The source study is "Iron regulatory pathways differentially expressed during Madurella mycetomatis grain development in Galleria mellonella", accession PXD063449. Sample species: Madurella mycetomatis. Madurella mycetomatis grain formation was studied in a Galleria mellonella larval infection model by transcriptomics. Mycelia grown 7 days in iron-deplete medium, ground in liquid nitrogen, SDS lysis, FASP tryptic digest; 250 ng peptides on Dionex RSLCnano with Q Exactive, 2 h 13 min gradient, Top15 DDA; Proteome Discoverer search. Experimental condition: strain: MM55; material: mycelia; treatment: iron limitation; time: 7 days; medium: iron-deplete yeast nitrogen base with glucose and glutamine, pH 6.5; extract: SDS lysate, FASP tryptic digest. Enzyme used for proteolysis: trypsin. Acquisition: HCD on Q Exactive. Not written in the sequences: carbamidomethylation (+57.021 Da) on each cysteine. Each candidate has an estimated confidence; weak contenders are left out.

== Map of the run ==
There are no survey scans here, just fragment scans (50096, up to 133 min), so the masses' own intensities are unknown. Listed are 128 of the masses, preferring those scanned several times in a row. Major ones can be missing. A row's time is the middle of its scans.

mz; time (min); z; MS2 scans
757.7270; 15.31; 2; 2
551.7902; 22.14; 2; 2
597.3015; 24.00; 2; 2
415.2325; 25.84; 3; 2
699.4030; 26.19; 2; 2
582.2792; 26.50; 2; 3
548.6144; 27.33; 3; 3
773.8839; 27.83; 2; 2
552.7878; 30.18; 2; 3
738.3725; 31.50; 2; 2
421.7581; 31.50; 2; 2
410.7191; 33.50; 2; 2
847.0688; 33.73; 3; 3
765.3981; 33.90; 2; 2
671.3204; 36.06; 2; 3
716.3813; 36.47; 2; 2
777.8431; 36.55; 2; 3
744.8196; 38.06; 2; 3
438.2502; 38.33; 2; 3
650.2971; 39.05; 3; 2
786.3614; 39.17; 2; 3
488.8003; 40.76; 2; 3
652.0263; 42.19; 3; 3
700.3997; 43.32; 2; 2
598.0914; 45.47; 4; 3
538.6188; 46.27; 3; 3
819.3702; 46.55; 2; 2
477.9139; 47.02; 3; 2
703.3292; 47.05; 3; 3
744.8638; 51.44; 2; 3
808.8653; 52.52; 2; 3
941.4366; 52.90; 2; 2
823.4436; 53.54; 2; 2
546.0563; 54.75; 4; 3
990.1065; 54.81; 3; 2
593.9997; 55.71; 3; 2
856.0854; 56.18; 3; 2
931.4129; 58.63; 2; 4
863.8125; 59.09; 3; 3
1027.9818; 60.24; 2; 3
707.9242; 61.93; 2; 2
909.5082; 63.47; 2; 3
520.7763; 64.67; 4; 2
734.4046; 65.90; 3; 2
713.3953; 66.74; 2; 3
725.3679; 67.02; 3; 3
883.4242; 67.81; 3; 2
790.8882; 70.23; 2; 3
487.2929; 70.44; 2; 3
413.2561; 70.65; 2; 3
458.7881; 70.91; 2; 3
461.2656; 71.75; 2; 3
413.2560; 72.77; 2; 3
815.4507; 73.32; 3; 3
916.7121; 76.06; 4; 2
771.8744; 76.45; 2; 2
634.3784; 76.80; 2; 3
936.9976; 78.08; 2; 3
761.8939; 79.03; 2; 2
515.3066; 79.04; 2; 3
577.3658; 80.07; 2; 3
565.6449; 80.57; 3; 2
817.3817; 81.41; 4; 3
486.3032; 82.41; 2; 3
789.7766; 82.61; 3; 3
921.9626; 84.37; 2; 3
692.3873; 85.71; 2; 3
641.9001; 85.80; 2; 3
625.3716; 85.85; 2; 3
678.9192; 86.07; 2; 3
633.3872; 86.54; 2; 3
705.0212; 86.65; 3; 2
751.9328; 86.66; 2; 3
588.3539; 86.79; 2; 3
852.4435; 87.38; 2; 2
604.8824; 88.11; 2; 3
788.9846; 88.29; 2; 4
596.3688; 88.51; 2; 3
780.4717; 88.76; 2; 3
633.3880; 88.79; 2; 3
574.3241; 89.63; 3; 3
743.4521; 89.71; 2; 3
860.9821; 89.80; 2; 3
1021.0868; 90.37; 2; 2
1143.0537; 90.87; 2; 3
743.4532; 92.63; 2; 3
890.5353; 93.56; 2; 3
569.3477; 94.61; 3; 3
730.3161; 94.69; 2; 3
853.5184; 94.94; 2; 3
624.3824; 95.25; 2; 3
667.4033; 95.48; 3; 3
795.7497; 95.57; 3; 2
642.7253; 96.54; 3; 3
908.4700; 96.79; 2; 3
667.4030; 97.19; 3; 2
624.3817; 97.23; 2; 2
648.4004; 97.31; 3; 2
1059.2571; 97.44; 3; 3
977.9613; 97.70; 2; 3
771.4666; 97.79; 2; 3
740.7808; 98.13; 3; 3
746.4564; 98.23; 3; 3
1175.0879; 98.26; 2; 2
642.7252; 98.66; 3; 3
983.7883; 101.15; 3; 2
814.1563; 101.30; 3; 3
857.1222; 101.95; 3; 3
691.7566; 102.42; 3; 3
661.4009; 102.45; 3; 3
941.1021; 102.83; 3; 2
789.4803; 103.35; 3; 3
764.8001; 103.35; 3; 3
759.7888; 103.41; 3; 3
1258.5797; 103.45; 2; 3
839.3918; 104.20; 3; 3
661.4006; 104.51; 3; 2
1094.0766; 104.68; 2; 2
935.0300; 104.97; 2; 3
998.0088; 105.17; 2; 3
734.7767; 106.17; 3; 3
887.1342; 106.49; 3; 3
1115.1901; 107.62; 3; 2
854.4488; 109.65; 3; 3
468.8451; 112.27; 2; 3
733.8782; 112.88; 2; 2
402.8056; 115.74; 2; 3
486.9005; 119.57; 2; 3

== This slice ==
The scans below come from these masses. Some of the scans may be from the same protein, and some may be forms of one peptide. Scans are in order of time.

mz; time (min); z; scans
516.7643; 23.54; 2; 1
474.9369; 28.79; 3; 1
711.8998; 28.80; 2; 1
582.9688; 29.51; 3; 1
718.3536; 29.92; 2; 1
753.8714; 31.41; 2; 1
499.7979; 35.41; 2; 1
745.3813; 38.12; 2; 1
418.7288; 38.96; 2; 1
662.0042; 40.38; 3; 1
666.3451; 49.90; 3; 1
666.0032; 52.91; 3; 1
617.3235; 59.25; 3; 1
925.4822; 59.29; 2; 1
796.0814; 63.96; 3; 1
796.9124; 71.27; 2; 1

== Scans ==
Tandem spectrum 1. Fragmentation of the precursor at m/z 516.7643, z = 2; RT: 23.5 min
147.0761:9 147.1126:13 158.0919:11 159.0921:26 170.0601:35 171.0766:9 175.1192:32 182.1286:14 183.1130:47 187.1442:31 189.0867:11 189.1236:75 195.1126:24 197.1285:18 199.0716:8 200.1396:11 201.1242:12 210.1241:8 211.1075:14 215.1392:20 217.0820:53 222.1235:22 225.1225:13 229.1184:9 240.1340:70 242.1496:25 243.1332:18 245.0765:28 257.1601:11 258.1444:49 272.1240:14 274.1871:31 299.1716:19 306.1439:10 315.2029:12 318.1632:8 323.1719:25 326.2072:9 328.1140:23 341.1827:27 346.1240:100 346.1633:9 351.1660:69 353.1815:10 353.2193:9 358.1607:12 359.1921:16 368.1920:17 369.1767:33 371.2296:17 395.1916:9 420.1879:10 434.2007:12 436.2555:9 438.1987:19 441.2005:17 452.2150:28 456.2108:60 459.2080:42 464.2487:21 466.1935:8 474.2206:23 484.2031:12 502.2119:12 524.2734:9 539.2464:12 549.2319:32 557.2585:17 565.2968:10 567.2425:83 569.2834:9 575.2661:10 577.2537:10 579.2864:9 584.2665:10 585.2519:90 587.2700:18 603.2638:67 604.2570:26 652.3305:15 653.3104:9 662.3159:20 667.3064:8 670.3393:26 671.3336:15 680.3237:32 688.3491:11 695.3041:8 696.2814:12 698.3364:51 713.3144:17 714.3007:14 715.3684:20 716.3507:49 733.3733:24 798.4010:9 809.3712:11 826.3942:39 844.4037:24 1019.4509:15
Fragment assignments: 189.1236 y2 +VA, 258.1444 b2 +EK, 359.1921 b3 +T, 474.2206 b4 +D, 603.2638 b5 +E, 716.3507 b6 +L, 844.4037 b7 +Q, 299.1716 y3-18, 240.1340 b2-18, 341.1827 b3-18, 456.2108 b4-18, 585.2519 b5-18, 698.3364 b6-18, 826.3942 b7-18, 575.2661 a5, 688.3491 a6, 328.1140 int(TDE-18), 346.1240 int(TDE), 358.1607 int(DEL), 459.2080 int(TDEL)
Shortlist:
1. EKTDELQVA, almost certain, 99%
Protein: Iron-sulfur cluster biogenesis chaperone, mitochondrial (MMYC01_204400, A0A175WA11)

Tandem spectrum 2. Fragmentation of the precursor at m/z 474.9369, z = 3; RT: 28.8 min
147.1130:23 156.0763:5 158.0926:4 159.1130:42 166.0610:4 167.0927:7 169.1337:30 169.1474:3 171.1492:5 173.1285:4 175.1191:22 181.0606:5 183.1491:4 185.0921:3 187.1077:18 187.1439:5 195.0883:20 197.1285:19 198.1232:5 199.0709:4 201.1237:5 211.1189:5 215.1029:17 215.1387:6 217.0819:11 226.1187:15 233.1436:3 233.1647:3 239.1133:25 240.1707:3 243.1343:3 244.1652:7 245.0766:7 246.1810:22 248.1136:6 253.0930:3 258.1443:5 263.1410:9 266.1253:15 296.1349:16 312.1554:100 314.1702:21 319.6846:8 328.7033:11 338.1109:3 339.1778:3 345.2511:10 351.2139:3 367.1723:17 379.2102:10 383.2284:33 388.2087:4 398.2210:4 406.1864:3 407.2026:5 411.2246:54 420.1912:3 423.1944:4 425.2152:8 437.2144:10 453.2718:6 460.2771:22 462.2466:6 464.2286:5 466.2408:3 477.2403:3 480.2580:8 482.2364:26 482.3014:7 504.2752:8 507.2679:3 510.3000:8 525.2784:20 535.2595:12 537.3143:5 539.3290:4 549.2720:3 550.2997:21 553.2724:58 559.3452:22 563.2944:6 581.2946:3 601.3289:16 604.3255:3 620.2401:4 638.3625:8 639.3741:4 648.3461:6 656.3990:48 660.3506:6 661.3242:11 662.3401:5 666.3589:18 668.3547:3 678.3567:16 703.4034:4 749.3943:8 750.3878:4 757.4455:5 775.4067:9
Fragment assignments: 147.1130 y1 +K, 246.1810 y2 +V, 345.2511 y3 +V, 173.1285 y3^2, 460.2771 y4 +D, 559.3452 y5 +V, 656.3990 y6 +P, 328.7033 y6^2, 757.4455 y7 +T, 187.1077 b2 +SV, 425.2152 b4 +TH, 482.2364 b5 +G, 553.2724 b6 +A, 666.3589 b7 +L, 639.3741 y6-17, 407.2026 b4-18, 464.2286 b5-18, 535.2595 b6-18, 648.3461 b7-18, 749.3943 b8-18, 159.1130 a2, 525.2784 a6, 638.3625 a7, 266.1253 int(HGA), 296.1349 int(THG), 312.1554 int(PVD), 314.1702 int(VDV), 367.1723 int(THGA), 379.2102 int(HGAL), 383.2284 int(ALTP), 411.2246 int(PVDV)
Shortlist:
1. SVTHGALTPVDVVK, almost certain, 99%
Protein: Mitochondrial phosphate carrier protein (MMYC01_208974, A0A175VVD3)

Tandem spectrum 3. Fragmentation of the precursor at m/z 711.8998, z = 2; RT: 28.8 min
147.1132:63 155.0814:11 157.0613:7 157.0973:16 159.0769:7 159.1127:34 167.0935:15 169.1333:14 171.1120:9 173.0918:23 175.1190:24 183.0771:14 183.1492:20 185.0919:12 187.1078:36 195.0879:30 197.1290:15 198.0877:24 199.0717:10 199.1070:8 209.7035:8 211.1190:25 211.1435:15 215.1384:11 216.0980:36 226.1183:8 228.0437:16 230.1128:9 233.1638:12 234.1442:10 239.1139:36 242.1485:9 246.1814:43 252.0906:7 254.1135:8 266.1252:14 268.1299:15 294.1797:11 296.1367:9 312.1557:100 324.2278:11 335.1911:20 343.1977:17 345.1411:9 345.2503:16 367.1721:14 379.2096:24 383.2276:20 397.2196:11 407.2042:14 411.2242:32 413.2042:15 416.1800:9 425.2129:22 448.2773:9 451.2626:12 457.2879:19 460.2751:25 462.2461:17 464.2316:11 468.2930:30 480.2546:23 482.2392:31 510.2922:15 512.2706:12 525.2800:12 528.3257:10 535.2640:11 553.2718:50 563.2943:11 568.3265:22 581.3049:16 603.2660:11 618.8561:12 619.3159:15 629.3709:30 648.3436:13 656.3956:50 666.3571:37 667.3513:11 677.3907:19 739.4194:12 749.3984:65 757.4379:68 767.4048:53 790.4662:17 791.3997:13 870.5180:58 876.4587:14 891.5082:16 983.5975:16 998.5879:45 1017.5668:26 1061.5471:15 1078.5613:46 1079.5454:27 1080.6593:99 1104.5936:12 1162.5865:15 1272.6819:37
Same neutral mass as scan 2, at another charge and at about the same time. Shared peaks include scan 2's b6, b7, y1, y2, y3, y4, y6 and y7.
Fragment assignments: 147.1132 y1 +K, 246.1814 y2 +V, 345.2503 y3 +V, 460.2751 y4 +D, 656.3956 y6 +PV, 757.4379 y7 +T, 870.5180 y8 +L, 998.5879 y10 +GA, 568.3265 y11^2 +H, 618.8561 y12^2 +T, 187.1078 b2 +SV, 425.2129 b4 +TH, 482.2392 b5 +G, 553.2718 b6 +A, 666.3571 b7 +L, 767.4048 b8 +T, 1078.5613 b11 +PVD, 407.2042 b4-18, 464.2316 b5-18, 535.2640 b6-18, 648.3436 b7-18, 749.3984 b8-18, 159.1127 a2, 397.2196 a4, 525.2800 a6, 242.1485 int(GAL), 266.1252 int(HGA), 296.1367 int(THG), 312.1557 int(PVD), 343.1977 int(GALT), 367.1721 int(THGA), 379.2096 int(HGAL), 383.2276 int(ALTP), 411.2242 int(PVDV), 413.2042 int(TPVD), 510.2922 int(PVDVV)
Shortlist:
1. SVTHGALTPVDVVK, almost certain, 99%
Protein: Mitochondrial phosphate carrier protein (MMYC01_208974, A0A175VVD3)

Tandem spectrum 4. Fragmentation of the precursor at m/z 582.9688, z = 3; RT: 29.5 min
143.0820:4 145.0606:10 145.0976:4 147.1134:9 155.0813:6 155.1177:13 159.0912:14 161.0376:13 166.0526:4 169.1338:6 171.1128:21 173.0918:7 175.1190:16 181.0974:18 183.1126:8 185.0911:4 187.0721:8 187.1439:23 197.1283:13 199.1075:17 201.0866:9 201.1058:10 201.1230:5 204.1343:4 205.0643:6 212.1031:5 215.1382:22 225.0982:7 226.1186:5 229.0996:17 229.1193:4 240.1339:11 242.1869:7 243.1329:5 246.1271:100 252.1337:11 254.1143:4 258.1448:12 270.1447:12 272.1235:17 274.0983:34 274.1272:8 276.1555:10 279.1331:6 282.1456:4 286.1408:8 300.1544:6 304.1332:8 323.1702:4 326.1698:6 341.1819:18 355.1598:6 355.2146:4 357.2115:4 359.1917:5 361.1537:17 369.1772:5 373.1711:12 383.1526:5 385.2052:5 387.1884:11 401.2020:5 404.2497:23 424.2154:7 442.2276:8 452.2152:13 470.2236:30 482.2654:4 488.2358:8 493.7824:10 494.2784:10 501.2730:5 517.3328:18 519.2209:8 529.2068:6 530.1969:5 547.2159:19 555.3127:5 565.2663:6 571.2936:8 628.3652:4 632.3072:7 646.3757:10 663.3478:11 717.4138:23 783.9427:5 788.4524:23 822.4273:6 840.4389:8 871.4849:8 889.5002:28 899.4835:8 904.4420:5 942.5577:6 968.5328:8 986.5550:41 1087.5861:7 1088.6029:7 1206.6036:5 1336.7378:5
Fragment assignments: 147.1134 y1 +K, 276.1555 y2 +E, 404.2497 y3 +K, 517.3328 y4 +I, 646.3757 y5 +E, 717.4138 y6 +A, 788.4524 y7 +A, 889.5002 y8 +T, 986.5550 y9 +P, 493.7824 y9^2, 1087.5861 y10 +T, 274.1272 b2 +CL, 361.1537 b3 +S, 547.2159 b5 +GE, 258.1448 y2-18, 628.3652 y5-18, 871.4849 y8-18, 968.5328 y9-18, 529.2068 b5-18, 246.1271 a2, 519.2209 a5, 252.1337 int(PTA-18), 254.1143 int(AAE-18), 270.1447 int(PTA), 272.1235 int(AAE), 282.1456 int(GEI-18), 300.1544 int(GEI), 341.1819 int(PTAA), 373.1711 int(TAAE), 385.2052 int(AAEI), 387.1884 int(LSGE), 401.2020 int(GEIT), 470.2236 int(PTAAE)
Shortlist:
1. CLSGEITPTAAEIKEK, almost certain, 99%
Protein: Iron-sulfur cluster biogenesis chaperone, mitochondrial (MMYC01_204400, A0A175WA11)

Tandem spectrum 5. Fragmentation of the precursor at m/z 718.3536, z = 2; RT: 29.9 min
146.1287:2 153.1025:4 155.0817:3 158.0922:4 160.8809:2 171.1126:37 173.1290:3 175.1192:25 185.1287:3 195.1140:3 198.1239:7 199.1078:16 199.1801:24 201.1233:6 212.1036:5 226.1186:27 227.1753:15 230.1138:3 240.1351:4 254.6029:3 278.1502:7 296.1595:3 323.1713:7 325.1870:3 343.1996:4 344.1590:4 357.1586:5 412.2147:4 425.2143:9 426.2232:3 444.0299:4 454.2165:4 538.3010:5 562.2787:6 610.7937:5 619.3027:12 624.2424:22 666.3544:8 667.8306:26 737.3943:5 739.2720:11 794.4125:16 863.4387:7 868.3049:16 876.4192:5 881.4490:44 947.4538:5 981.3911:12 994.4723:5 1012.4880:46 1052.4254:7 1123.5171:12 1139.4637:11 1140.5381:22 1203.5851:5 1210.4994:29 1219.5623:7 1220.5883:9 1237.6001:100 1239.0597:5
Fragment assignments: 175.1192 y1 +R, 425.2143 y3 +YS, 538.3010 y4 +L, 666.3544 y5 +Q, 737.3943 y6 +A, 794.4125 y7 +G, 881.4490 y8 +S, 1012.4880 y9 +M, 1140.5381 y10 +Q, 1237.6001 y11 +P, 619.3027 y11^2, 667.8306 y12^2 +P, 199.1078 b2 +TP, 296.1595 b3 +P, 158.0922 y1-17, 863.4387 y8-18, 1123.5171 y10-17, 610.7937 y11-17^2, 278.1502 b3-18, 994.4723 b10-17, 171.1126 a2, 195.1140 int(PP), 198.1239 int(PQ-28), 226.1186 int(PQ), 323.1713 int(PPQ), 344.1590 int(SGAQ), 357.1586 int(PQM)
Shortlist:
1. TPPQMSGAQLYSR, almost certain, 99%
Protein: Mitochondrial phosphate carrier protein (MMYC01_208974, A0A175VVD3)

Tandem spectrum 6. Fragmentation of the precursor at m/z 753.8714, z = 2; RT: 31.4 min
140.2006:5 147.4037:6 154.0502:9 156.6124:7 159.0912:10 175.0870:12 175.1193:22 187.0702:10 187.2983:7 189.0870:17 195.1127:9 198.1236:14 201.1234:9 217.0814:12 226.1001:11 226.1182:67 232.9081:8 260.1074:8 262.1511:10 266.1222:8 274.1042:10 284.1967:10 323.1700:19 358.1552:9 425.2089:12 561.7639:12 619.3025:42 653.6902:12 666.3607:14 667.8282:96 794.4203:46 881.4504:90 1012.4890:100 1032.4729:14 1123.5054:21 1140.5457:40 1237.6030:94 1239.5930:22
Relative to scan 5, the neutral mass is about 71.04 Da heavier. The peaks in common include scan 5's y5, y7, y8, y9, y10, y11, y11^2 and y12^2.
Fragment assignments: 175.1193 y1 +R, 262.1511 y2 +S, 425.2089 y3 +Y, 666.3607 y5 +QL, 794.4203 y7 +GA, 881.4504 y8 +S, 1012.4890 y9 +M, 1140.5457 y10 +Q, 1237.6030 y11 +P, 619.3025 y11^2, 667.8282 y12^2 +P, 1123.5054 y10-17, 561.7639 y10-18^2, 195.1127 int(PP), 198.1236 int(PQ-28), 226.1182 int(PQ), 260.1074 int(QM), 323.1700 int(PPQ)
Shortlist:
1. ATPPQMSGAQLYSR, almost certain, 99%
Protein: Mitochondrial phosphate carrier protein (MMYC01_208974, A0A175VVD3)

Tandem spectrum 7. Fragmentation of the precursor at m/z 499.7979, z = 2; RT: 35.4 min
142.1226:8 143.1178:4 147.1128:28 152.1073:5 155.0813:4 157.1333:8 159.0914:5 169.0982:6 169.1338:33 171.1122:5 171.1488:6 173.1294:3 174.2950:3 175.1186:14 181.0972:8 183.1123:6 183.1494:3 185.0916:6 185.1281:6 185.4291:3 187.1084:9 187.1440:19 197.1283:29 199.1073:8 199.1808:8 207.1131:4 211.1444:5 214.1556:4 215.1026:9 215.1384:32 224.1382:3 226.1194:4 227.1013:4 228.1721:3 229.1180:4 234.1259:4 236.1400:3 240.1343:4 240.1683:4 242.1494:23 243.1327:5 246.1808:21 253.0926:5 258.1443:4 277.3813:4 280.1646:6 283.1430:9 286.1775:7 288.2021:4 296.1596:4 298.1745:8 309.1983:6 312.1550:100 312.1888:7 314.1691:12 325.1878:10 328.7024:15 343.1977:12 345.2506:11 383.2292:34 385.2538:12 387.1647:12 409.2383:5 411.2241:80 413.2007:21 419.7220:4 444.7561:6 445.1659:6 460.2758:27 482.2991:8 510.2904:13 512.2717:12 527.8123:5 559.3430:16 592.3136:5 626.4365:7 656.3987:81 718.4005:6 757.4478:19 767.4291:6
Compared with scan 3, this peptide measures about 424.20 Da lighter. Shared peaks include scan 3's y1, y2, y3, y4, y6 and y7. Shifted by that mass: that scan's b7 to 242.1494 (b3 here), b8 to 343.1977 (b4 here).
Fragment assignments: 147.1128 y1 +K, 246.1808 y2 +V, 345.2506 y3 +V, 460.2758 y4 +D, 559.3430 y5 +V, 656.3987 y6 +P, 328.7024 y6^2, 757.4478 y7 +T, 242.1494 b3 +GAL, 343.1977 b4 +T, 228.1721 y2-18, 224.1382 b3-18, 325.1878 b4-18, 214.1556 a3, 280.1646 int(TPV-18), 286.1775 int(ALT), 298.1745 int(TPV), 312.1550 int(PVD), 314.1691 int(VDV), 383.2292 int(ALTP), 411.2241 int(PVDV), 413.2007 int(TPVD), 510.2904 int(PVDVV)
Shortlist:
1. GALTPVDVVK, almost certain, 99%
Protein: Mitochondrial phosphate carrier protein (MMYC01_208974, A0A175VVD3)

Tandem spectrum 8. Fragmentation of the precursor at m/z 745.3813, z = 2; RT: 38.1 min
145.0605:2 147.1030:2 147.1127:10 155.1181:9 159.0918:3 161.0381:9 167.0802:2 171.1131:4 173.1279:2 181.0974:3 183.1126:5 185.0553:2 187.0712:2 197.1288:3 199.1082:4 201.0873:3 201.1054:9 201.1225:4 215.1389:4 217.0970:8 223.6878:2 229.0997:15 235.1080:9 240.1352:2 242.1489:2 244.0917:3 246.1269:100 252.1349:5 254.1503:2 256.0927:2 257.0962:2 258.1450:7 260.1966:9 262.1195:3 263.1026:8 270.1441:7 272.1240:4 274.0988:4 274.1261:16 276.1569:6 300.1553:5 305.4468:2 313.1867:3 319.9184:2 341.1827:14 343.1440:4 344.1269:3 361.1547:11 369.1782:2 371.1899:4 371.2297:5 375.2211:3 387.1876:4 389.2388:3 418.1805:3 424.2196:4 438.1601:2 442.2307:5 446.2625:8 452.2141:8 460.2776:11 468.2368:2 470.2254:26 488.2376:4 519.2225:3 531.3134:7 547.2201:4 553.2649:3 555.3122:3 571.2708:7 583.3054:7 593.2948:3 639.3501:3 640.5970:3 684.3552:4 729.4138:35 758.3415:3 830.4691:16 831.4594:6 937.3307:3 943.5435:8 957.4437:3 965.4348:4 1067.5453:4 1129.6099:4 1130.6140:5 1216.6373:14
Compared with scan 4, this peptide measures about 257.14 Da lighter. Recurring here: that scan's b2, b3, b5 and y1. Moved by the same mass: that scan's y4 to 260.1966 (y2 here), y5 to 389.2388 (y3 here), y6 to 460.2776 (y4 here), y7 to 531.3134 (y5 here), y9 to 729.4138 (y7 here).
Fragment assignments: 147.1127 y1 +K, 260.1966 y2 +I, 389.2388 y3 +E, 460.2776 y4 +A, 531.3134 y5 +A, 729.4138 y7 +PT, 830.4691 y8 +T, 943.5435 y9 +I, 1129.6099 y11 +GE, 1216.6373 y12 +S, 274.1261 b2 +CL, 361.1547 b3 +S, 418.1805 b4 +G, 547.2201 b5 +E, 371.2297 y3-18, 343.1440 b3-18, 246.1269 a2, 519.2225 a5, 145.0605 int(SG), 171.1131 int(TP-28), 173.1279 int(LS-28), 181.0974 int(TP-18), 183.1126 int(LS-18), 187.0712 int(GE), 197.1288 int(IT-18), 199.1082 int(TP), 201.0873 int(AE), 201.1225 int(LS), 215.1389 int(IT), 240.1352 int(LSG-18), 252.1349 int(PTA-18), 258.1450 int(LSG), 270.1441 int(PTA), 272.1240 int(AAE), 300.1553 int(GEI), 341.1827 int(PTAA), 371.1899 int(TPTA), 387.1876 int(LSGE), 470.2254 int(PTAAE), 583.3054 int(PTAAEI), 1130.6140 y11 13C
Shortlist:
1. CLSGEITPTAAEIK, almost certain, 99%
Protein: Iron-sulfur cluster biogenesis chaperone, mitochondrial (MMYC01_204400, A0A175WA11)

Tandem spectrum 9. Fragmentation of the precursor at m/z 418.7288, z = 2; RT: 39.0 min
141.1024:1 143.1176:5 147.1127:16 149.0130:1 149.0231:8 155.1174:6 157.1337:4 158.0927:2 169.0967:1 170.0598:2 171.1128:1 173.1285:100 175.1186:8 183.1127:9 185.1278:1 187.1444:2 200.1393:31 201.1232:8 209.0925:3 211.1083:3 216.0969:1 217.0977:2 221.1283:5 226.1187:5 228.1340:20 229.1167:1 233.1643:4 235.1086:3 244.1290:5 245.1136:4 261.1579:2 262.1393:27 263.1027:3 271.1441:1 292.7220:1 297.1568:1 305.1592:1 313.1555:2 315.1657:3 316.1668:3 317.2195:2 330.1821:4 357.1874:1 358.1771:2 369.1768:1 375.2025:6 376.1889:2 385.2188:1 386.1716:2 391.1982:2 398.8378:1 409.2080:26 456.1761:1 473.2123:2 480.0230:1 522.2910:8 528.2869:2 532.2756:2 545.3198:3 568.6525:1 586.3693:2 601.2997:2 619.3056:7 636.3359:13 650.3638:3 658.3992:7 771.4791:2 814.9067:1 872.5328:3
Fragment assignments: 147.1127 y1 +K, 262.1393 y2 +D, 409.2080 y3 +F, 522.2910 y4 +L, 636.3359 y5 +N, 201.1232 b2 +SL, 315.1657 b3 +N, 244.1290 y2-18, 245.1136 y2-17, 391.1982 y3-18, 619.3056 y5-17, 183.1127 b2-18, 297.1568 b3-18, 173.1285 a2, 200.1393 int(LN-28), 228.1340 int(LN), 233.1643 int(LF-28), 235.1086 int(FD-28), 261.1579 int(LF), 263.1027 int(FD), 375.2025 int(NLF), 376.1889 int(LFD)
Shortlist:
1. SLNLFDK, almost certain, 98%
Protein: Iron-sulfur cluster biogenesis chaperone, mitochondrial (MMYC01_204400, A0A175WA11)

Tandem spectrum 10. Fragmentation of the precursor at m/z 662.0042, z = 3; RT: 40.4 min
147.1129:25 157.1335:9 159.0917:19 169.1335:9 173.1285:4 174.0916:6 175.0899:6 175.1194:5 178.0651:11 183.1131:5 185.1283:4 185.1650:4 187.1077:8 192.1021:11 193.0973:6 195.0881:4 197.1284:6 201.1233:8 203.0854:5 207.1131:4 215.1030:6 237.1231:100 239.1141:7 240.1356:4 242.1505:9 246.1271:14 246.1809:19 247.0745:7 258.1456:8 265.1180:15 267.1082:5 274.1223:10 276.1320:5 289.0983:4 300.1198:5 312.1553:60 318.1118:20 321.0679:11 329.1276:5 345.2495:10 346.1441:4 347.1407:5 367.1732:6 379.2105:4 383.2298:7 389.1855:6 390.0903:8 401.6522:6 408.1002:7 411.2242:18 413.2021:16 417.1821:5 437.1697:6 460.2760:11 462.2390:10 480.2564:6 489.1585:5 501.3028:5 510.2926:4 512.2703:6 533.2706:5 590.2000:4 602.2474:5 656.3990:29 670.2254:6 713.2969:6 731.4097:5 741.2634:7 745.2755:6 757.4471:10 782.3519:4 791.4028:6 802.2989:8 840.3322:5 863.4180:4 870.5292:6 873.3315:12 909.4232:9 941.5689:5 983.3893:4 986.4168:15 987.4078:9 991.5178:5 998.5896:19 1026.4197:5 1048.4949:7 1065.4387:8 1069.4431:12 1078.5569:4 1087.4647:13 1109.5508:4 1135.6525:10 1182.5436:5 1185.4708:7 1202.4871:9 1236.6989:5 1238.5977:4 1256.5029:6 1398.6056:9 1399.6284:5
Relative to scan 2, the neutral mass is about 561.20 Da heavier. The peaks in common include that scan's y1, y2, y3, y3^2, y4, y6 and y7. Moved by the same mass: scan 2's b4 to 986.4168 (b9 here).
Fragment assignments: 147.1129 y1 +K, 246.1809 y2 +V, 345.2495 y3 +V, 173.1285 y3^2, 460.2760 y4 +D, 656.3990 y6 +PV, 757.4471 y7 +T, 870.5292 y8 +L, 941.5689 y9 +A, 998.5896 y10 +G, 1135.6525 y11 +H, 1236.6989 y12 +T, 242.1505 b3 +GAI, 986.4168 b9, 863.4180 y16-17^2
Shortlist:
1. GAICCSVTHGALTPVDVVK, almost certain, 99%
Protein: Mitochondrial phosphate carrier protein (MMYC01_208974, A0A175VVD3)

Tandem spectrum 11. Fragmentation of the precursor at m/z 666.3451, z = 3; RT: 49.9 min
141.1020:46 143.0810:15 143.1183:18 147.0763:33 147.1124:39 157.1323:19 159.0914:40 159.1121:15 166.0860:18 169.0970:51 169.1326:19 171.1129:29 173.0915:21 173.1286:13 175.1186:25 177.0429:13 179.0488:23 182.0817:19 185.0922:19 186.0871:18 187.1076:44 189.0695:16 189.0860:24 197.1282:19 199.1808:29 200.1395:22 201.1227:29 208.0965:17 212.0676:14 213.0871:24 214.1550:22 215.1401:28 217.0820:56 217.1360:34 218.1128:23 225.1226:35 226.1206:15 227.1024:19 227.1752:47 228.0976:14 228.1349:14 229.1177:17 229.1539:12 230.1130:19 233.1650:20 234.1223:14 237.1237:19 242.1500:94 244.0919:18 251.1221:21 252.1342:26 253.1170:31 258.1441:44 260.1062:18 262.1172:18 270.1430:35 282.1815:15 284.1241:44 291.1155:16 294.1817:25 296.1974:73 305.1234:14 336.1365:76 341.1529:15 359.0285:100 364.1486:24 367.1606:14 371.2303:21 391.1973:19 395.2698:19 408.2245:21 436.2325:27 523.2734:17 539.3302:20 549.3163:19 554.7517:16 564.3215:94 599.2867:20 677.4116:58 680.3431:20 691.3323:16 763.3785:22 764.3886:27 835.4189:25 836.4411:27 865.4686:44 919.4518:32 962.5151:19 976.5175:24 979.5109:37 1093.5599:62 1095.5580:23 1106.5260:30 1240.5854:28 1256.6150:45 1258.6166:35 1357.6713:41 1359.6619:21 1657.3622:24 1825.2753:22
Fragment assignments: 147.1124 y1 +K, 564.3215 y5, 677.4116 y6 +I, 865.4686 y8 +GM, 979.5109 y9 +N, 1093.5599 y10 +N, 1256.6150 y11 +Y, 1357.6713 y12 +T, 763.3785 y14^2 +PA, 242.1500 b2 +IQ, 225.1226 b2-17, 214.1550 a2, 228.1349 int(IGG), 252.1342 int(PAT-18), 262.1172 int(GGF), 270.1430 int(PAT), 284.1241 int(DPA)
Shortlist:
1. IQLDPATYNNGMIGGFRK with an M+2 precursor, almost certain, 99%
Protein: Mitochondrial phosphate carrier protein (MMYC01_208974, A0A175VVD3)

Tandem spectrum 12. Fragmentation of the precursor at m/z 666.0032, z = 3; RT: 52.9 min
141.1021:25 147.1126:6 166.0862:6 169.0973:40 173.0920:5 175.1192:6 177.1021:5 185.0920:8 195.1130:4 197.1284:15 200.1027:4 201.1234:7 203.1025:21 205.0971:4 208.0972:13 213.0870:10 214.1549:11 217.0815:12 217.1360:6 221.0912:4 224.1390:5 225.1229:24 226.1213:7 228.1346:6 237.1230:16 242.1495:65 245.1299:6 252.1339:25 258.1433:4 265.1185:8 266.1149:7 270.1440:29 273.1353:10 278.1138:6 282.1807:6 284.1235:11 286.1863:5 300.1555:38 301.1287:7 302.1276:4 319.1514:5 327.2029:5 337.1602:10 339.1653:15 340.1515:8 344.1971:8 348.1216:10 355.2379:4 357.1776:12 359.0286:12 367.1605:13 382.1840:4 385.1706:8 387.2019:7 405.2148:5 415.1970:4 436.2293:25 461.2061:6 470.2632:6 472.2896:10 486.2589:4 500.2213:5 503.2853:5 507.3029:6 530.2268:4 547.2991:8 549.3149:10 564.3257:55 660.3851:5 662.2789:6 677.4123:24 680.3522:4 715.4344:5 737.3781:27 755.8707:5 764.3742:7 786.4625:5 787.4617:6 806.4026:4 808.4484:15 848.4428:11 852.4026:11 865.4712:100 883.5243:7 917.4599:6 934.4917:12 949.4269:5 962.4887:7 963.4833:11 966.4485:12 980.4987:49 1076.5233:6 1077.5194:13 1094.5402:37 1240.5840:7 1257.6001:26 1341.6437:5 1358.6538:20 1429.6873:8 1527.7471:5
Fragment assignments: 147.1126 y1 +K, 507.3029 y4 +GFR, 564.3257 y5 +G, 677.4123 y6 +I, 808.4484 y7 +M, 865.4712 y8 +G, 980.4987 y9 +N[Deamidated], 1094.5402 y10 +N, 1257.6001 y11 +Y, 1358.6538 y12 +T, 1429.6873 y13 +A, 242.1495 b2 +IQ, 355.2379 b3 +L, 470.2632 b4 +D, 286.1863 y2-17, 547.2991 y5-17, 660.3851 y6-17, 848.4428 y8-17, 1077.5194 y10-17, 1240.5840 y11-17, 224.1390 b2-18, 225.1229 b2-17, 214.1549 a2, 141.1021 int(PA-28), 169.0973 int(PA), 173.0920 int(AT), 177.1021 int(GF-28), 185.0920 int(DP-28), 205.0971 int(GF), 213.0870 int(DP), 217.1360 int(MI-28), 228.1346 int(IGG), 237.1230 int(TY-28), 245.1299 int(MI), 252.1339 int(PAT-18), 265.1185 int(TY), 270.1440 int(PAT), 278.1138 int(YN), 284.1235 int(DPA), 357.1776 int(QLD), 385.1706 int(DPAT), 662.2789 int(PATYNN[Deamidated])
Shortlist:
1. IQLDPATYNN[Deamidated]GMIGGFRK, almost certain, 99%
Protein: Mitochondrial phosphate carrier protein (MMYC01_208974, A0A175VVD3)

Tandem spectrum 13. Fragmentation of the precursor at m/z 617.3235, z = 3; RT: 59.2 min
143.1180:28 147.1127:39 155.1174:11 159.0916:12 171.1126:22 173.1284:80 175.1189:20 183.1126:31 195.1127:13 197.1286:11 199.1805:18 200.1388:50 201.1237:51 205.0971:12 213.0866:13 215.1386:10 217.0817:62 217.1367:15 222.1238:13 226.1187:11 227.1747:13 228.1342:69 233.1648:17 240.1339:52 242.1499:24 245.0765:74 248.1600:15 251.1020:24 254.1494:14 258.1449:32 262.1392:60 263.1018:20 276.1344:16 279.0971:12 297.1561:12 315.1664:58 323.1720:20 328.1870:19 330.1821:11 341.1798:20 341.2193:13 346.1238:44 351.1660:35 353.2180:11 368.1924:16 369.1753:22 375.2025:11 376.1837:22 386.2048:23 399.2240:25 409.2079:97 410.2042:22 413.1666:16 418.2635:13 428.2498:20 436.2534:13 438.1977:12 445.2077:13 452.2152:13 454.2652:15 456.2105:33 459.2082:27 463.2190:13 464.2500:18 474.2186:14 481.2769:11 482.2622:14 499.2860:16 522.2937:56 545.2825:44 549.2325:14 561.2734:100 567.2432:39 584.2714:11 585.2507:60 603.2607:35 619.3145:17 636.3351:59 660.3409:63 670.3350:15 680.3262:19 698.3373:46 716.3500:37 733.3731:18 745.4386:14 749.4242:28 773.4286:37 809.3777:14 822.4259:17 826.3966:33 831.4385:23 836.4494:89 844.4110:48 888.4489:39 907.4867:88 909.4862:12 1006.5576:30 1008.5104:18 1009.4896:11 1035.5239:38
Relative to scan 1, this peptide measures about 817.43 Da heavier. Shared peaks include that scan's b2, b4, b5, b6 and b7. Moved by the same mass: that scan's y2 to 1006.5576 (y9 here).
Fragment assignments: 147.1127 y1 +K, 262.1392 y2 +D, 409.2079 y3 +F, 522.2937 y4 +L, 636.3351 y5 +N, 749.4242 y6 +L, 836.4494 y7 +S, 907.4867 y8 +A, 1006.5576 y9 +V, 258.1449 b2 +EK, 474.2186 b4 +TD, 603.2607 b5 +E, 716.3500 b6 +L, 844.4110 b7 +Q, 619.3145 y5-17, 240.1339 b2-18, 341.1798 b3-18, 456.2105 b4-18, 585.2507 b5-18, 698.3373 b6-18, 826.3966 b7-18, 297.1561 int(SLN-18), 315.1664 int(SLN), 341.2193 int(LQV), 346.1238 int(TDE), 375.2025 int(NLF), 376.1837 int(LFD), 386.2048 int(QVAS), 428.2498 int(SLNL), 459.2082 int(TDEL)
Shortlist:
1. EKTDELQVASLNLFDK, almost certain, 99%
Protein: Iron-sulfur cluster biogenesis chaperone, mitochondrial (MMYC01_204400, A0A175WA11)

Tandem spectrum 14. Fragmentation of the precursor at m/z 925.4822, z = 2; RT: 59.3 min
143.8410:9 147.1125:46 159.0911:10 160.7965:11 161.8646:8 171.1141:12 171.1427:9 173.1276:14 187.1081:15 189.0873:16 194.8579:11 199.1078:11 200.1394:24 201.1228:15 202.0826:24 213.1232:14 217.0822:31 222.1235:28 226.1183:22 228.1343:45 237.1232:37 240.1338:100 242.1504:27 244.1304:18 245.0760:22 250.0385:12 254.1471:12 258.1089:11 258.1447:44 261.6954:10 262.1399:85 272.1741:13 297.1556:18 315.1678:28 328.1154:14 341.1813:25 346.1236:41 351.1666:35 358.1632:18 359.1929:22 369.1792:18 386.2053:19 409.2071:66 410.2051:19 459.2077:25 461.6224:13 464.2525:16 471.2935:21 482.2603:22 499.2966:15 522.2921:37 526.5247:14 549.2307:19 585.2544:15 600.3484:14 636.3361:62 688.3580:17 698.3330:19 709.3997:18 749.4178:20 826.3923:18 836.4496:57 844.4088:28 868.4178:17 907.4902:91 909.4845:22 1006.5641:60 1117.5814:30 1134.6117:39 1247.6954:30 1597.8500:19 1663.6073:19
Same neutral mass as scan 13, at another charge and at about the same time. The peaks in common include scan 13's y2, y3, y4, y5, y6, y7, y8 and y9.
Fragment assignments: 147.1125 y1 +K, 262.1399 y2 +D, 409.2071 y3 +F, 522.2921 y4 +L, 636.3361 y5 +N, 749.4178 y6 +L, 836.4496 y7 +S, 907.4902 y8 +A, 1006.5641 y9 +V, 1134.6117 y10 +Q, 1247.6954 y11 +L, 258.1447 b2 +EK, 359.1929 b3 +T, 844.4088 b7, 244.1304 y2-18, 1117.5814 y10-17, 240.1338 b2-18, 341.1813 b3-18, 585.2544 b5-18, 698.3330 b6-18, 826.3923 b7-18, 171.1141 int(VA), 173.1276 int(SL-28), 189.0873 int(TD-28), 200.1394 int(QV-28), 201.1228 int(SL), 217.0822 int(TD), 228.1343 int(QV), 242.1504 int(LQ), 245.0760 int(DE), 297.1556 int(SLN-18), 315.1678 int(SLN), 328.1154 int(TDE-18), 346.1236 int(TDE), 358.1632 int(DEL), 386.2053 int(QVAS), 459.2077 int(TDEL)
Shortlist:
1. EKTDELQVASLNLFDK, almost certain, 99%
Protein: Iron-sulfur cluster biogenesis chaperone, mitochondrial (MMYC01_204400, A0A175WA11)

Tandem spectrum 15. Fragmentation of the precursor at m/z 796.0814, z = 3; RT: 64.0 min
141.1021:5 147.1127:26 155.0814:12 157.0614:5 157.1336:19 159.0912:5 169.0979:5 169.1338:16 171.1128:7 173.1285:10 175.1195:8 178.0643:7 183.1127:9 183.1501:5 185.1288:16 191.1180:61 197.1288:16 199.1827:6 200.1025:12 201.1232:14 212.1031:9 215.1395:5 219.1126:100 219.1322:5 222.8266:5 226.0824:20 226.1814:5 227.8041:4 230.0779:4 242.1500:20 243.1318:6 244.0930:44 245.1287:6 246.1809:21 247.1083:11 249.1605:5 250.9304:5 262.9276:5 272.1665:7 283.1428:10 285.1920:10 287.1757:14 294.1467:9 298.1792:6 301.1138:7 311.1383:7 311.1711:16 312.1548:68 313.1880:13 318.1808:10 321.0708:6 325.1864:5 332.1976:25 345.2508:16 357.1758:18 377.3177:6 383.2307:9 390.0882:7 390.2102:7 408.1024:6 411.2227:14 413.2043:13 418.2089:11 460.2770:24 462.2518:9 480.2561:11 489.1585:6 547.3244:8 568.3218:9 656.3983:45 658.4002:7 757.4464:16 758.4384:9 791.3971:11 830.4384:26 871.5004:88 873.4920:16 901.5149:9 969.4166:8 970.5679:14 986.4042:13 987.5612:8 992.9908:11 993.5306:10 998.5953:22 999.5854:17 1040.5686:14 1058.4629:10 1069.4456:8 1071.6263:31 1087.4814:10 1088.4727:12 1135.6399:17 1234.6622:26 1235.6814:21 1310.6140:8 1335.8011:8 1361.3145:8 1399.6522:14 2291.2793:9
Compared with scan 10, the neutral mass is about 402.23 Da heavier. Shared peaks include scan 10's y2, y3, y3^2, y4, y6, y7, y10 and y11.
Fragment assignments: 147.1127 y1 +K, 246.1809 y2 +V, 345.2508 y3 +V, 173.1285 y3^2, 460.2770 y4 +D, 656.3983 y6 +PV, 757.4464 y7 +T, 998.5953 y10 +GAL, 1135.6399 y11 +H, 568.3218 y11^2, 219.1126 b2 +FA, 332.1976 b3 +I, 191.1180 a2, 200.1025 int(AGA), 242.1500 int(IAG), 312.1548 int(PVD), 313.1880 int(AIAG), 383.2307 int(ALTP), 390.0882 int(CCS-18), 408.1024 int(CCS), 411.2227 int(PVDV), 413.2043 int(TPVD)
Shortlist:
1. FAIAGAICCSVTHGALTPVDVVK, highly likely, 90%
Protein: Mitochondrial phosphate carrier protein (MMYC01_208974, A0A175VVD3)

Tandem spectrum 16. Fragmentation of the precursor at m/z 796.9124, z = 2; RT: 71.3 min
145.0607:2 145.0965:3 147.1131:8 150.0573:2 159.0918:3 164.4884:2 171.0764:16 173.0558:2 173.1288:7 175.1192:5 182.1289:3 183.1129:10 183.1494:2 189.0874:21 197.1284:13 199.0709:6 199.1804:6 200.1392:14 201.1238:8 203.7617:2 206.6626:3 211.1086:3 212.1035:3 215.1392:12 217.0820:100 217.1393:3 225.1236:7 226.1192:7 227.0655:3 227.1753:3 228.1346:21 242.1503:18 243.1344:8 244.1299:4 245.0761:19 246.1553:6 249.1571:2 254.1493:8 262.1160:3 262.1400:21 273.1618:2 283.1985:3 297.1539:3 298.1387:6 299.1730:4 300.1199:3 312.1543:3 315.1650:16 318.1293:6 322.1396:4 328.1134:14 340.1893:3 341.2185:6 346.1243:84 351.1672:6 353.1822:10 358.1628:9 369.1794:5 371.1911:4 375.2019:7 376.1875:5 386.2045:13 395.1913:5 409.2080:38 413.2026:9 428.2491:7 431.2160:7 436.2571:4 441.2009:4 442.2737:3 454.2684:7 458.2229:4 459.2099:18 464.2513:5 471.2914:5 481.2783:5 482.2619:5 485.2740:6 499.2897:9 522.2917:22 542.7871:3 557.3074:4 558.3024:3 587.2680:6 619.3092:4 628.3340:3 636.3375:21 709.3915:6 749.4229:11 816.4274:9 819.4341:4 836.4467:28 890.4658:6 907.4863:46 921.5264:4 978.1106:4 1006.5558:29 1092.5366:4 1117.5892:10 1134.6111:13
Compared with scan 13, this peptide measures about 257.14 Da lighter. Shared peaks include that scan's y2, y3, y4, y5, y6, y7, y8 and y9. Shifted by that mass: scan 13's b4 to 217.0820 (b2 here), b5 to 346.1243 (b3 here), b6 to 459.2099 (b4 here), b7 to 587.2680 (b5 here).
Fragment assignments: 147.1131 y1 +K, 262.1400 y2 +D, 409.2080 y3 +F, 522.2917 y4 +L, 636.3375 y5 +N, 749.4229 y6 +L, 836.4467 y7 +S, 907.4863 y8 +A, 1006.5558 y9 +V, 1134.6111 y10 +Q, 217.0820 b2 +TD, 346.1243 b3 +E, 459.2099 b4 +L, 587.2680 b5 +Q, 244.1299 y2-18, 619.3092 y5-17, 819.4341 y7-17, 890.4658 y8-17, 1117.5892 y10-17, 199.0709 b2-18, 328.1134 b3-18, 441.2009 b4-18, 189.0874 a2, 318.1293 a3, 431.2160 a4, 173.1288 int(SL-28), 183.1129 int(SL-18), 200.1392 int(QV-28), 201.1238 int(SL), 215.1392 int(EL-28), 225.1236 int(EL-18), 227.0655 int(DE-18), 228.1346 int(QV), 242.1503 int(LQ), 243.1344 int(EL), 245.0761 int(DE), 297.1539 int(SLN-18), 299.1730 int(QVA), 315.1650 int(SLN), 341.2185 int(LQV), 353.1822 int(ELQ-18), 358.1628 int(DEL), 371.1911 int(ELQ), 375.2019 int(NLF), 376.1875 int(LFD), 386.2045 int(QVAS), 428.2491 int(SLNL)
Shortlist:
1. TDELQVASLNLFDK, almost certain, 99%
Protein: Iron-sulfur cluster biogenesis chaperone, mitochondrial (MMYC01_204400, A0A175WA11)

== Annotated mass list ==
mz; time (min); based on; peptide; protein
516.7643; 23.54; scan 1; EKTDELQVA; Iron-sulfur cluster biogenesis chaperone, mitochondrial (A0A175WA11)
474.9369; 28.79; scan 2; SVTHGALTPVDVVK; Mitochondrial phosphate carrier protein (A0A175VVD3)
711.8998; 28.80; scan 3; SVTHGALTPVDVVK; Mitochondrial phosphate carrier protein (A0A175VVD3)
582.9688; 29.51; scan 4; CLSGEITPTAAEIKEK; Iron-sulfur cluster biogenesis chaperone, mitochondrial (A0A175WA11)
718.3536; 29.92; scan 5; TPPQMSGAQLYSR; Mitochondrial phosphate carrier protein (A0A175VVD3)
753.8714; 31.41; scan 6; ATPPQMSGAQLYSR; Mitochondrial phosphate carrier protein (A0A175VVD3)
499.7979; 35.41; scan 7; GALTPVDVVK; Mitochondrial phosphate carrier protein (A0A175VVD3)
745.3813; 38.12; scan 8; CLSGEITPTAAEIK; Iron-sulfur cluster biogenesis chaperone, mitochondrial (A0A175WA11)
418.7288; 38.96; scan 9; SLNLFDK; Iron-sulfur cluster biogenesis chaperone, mitochondrial (A0A175WA11)
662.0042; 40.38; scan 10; GAICCSVTHGALTPVDVVK; Mitochondrial phosphate carrier protein (A0A175VVD3)
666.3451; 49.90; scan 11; IQLDPATYNNGMIGGFRK with an M+2 precursor; Mitochondrial phosphate carrier protein (A0A175VVD3)
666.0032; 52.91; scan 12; IQLDPATYNN[Deamidated]GMIGGFRK; Mitochondrial phosphate carrier protein (A0A175VVD3)
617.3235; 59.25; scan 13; EKTDELQVASLNLFDK; Iron-sulfur cluster biogenesis chaperone, mitochondrial (A0A175WA11)
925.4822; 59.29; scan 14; EKTDELQVASLNLFDK; Iron-sulfur cluster biogenesis chaperone, mitochondrial (A0A175WA11)
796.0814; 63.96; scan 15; FAIAGAICCSVTHGALTPVDVVK; Mitochondrial phosphate carrier protein (A0A175VVD3)
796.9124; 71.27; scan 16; TDELQVASLNLFDK; Iron-sulfur cluster biogenesis chaperone, mitochondrial (A0A175WA11)

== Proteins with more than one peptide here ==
- Scans 1, 4, 8, 9, 13, 14 and 16: 6 peptides of Iron-sulfur cluster biogenesis chaperone, mitochondrial (MMYC01_204400, A0A175WA11). These scans cover residues 616-645 of its 670 residues.
- Scans 2, 3, 5, 6, 7, 10, 11, 12 and 15: 7 peptides of Mitochondrial phosphate carrier protein (MMYC01_208974, A0A175VVD3). These scans cover residues 17-53 and 56-73 of its 318 residues.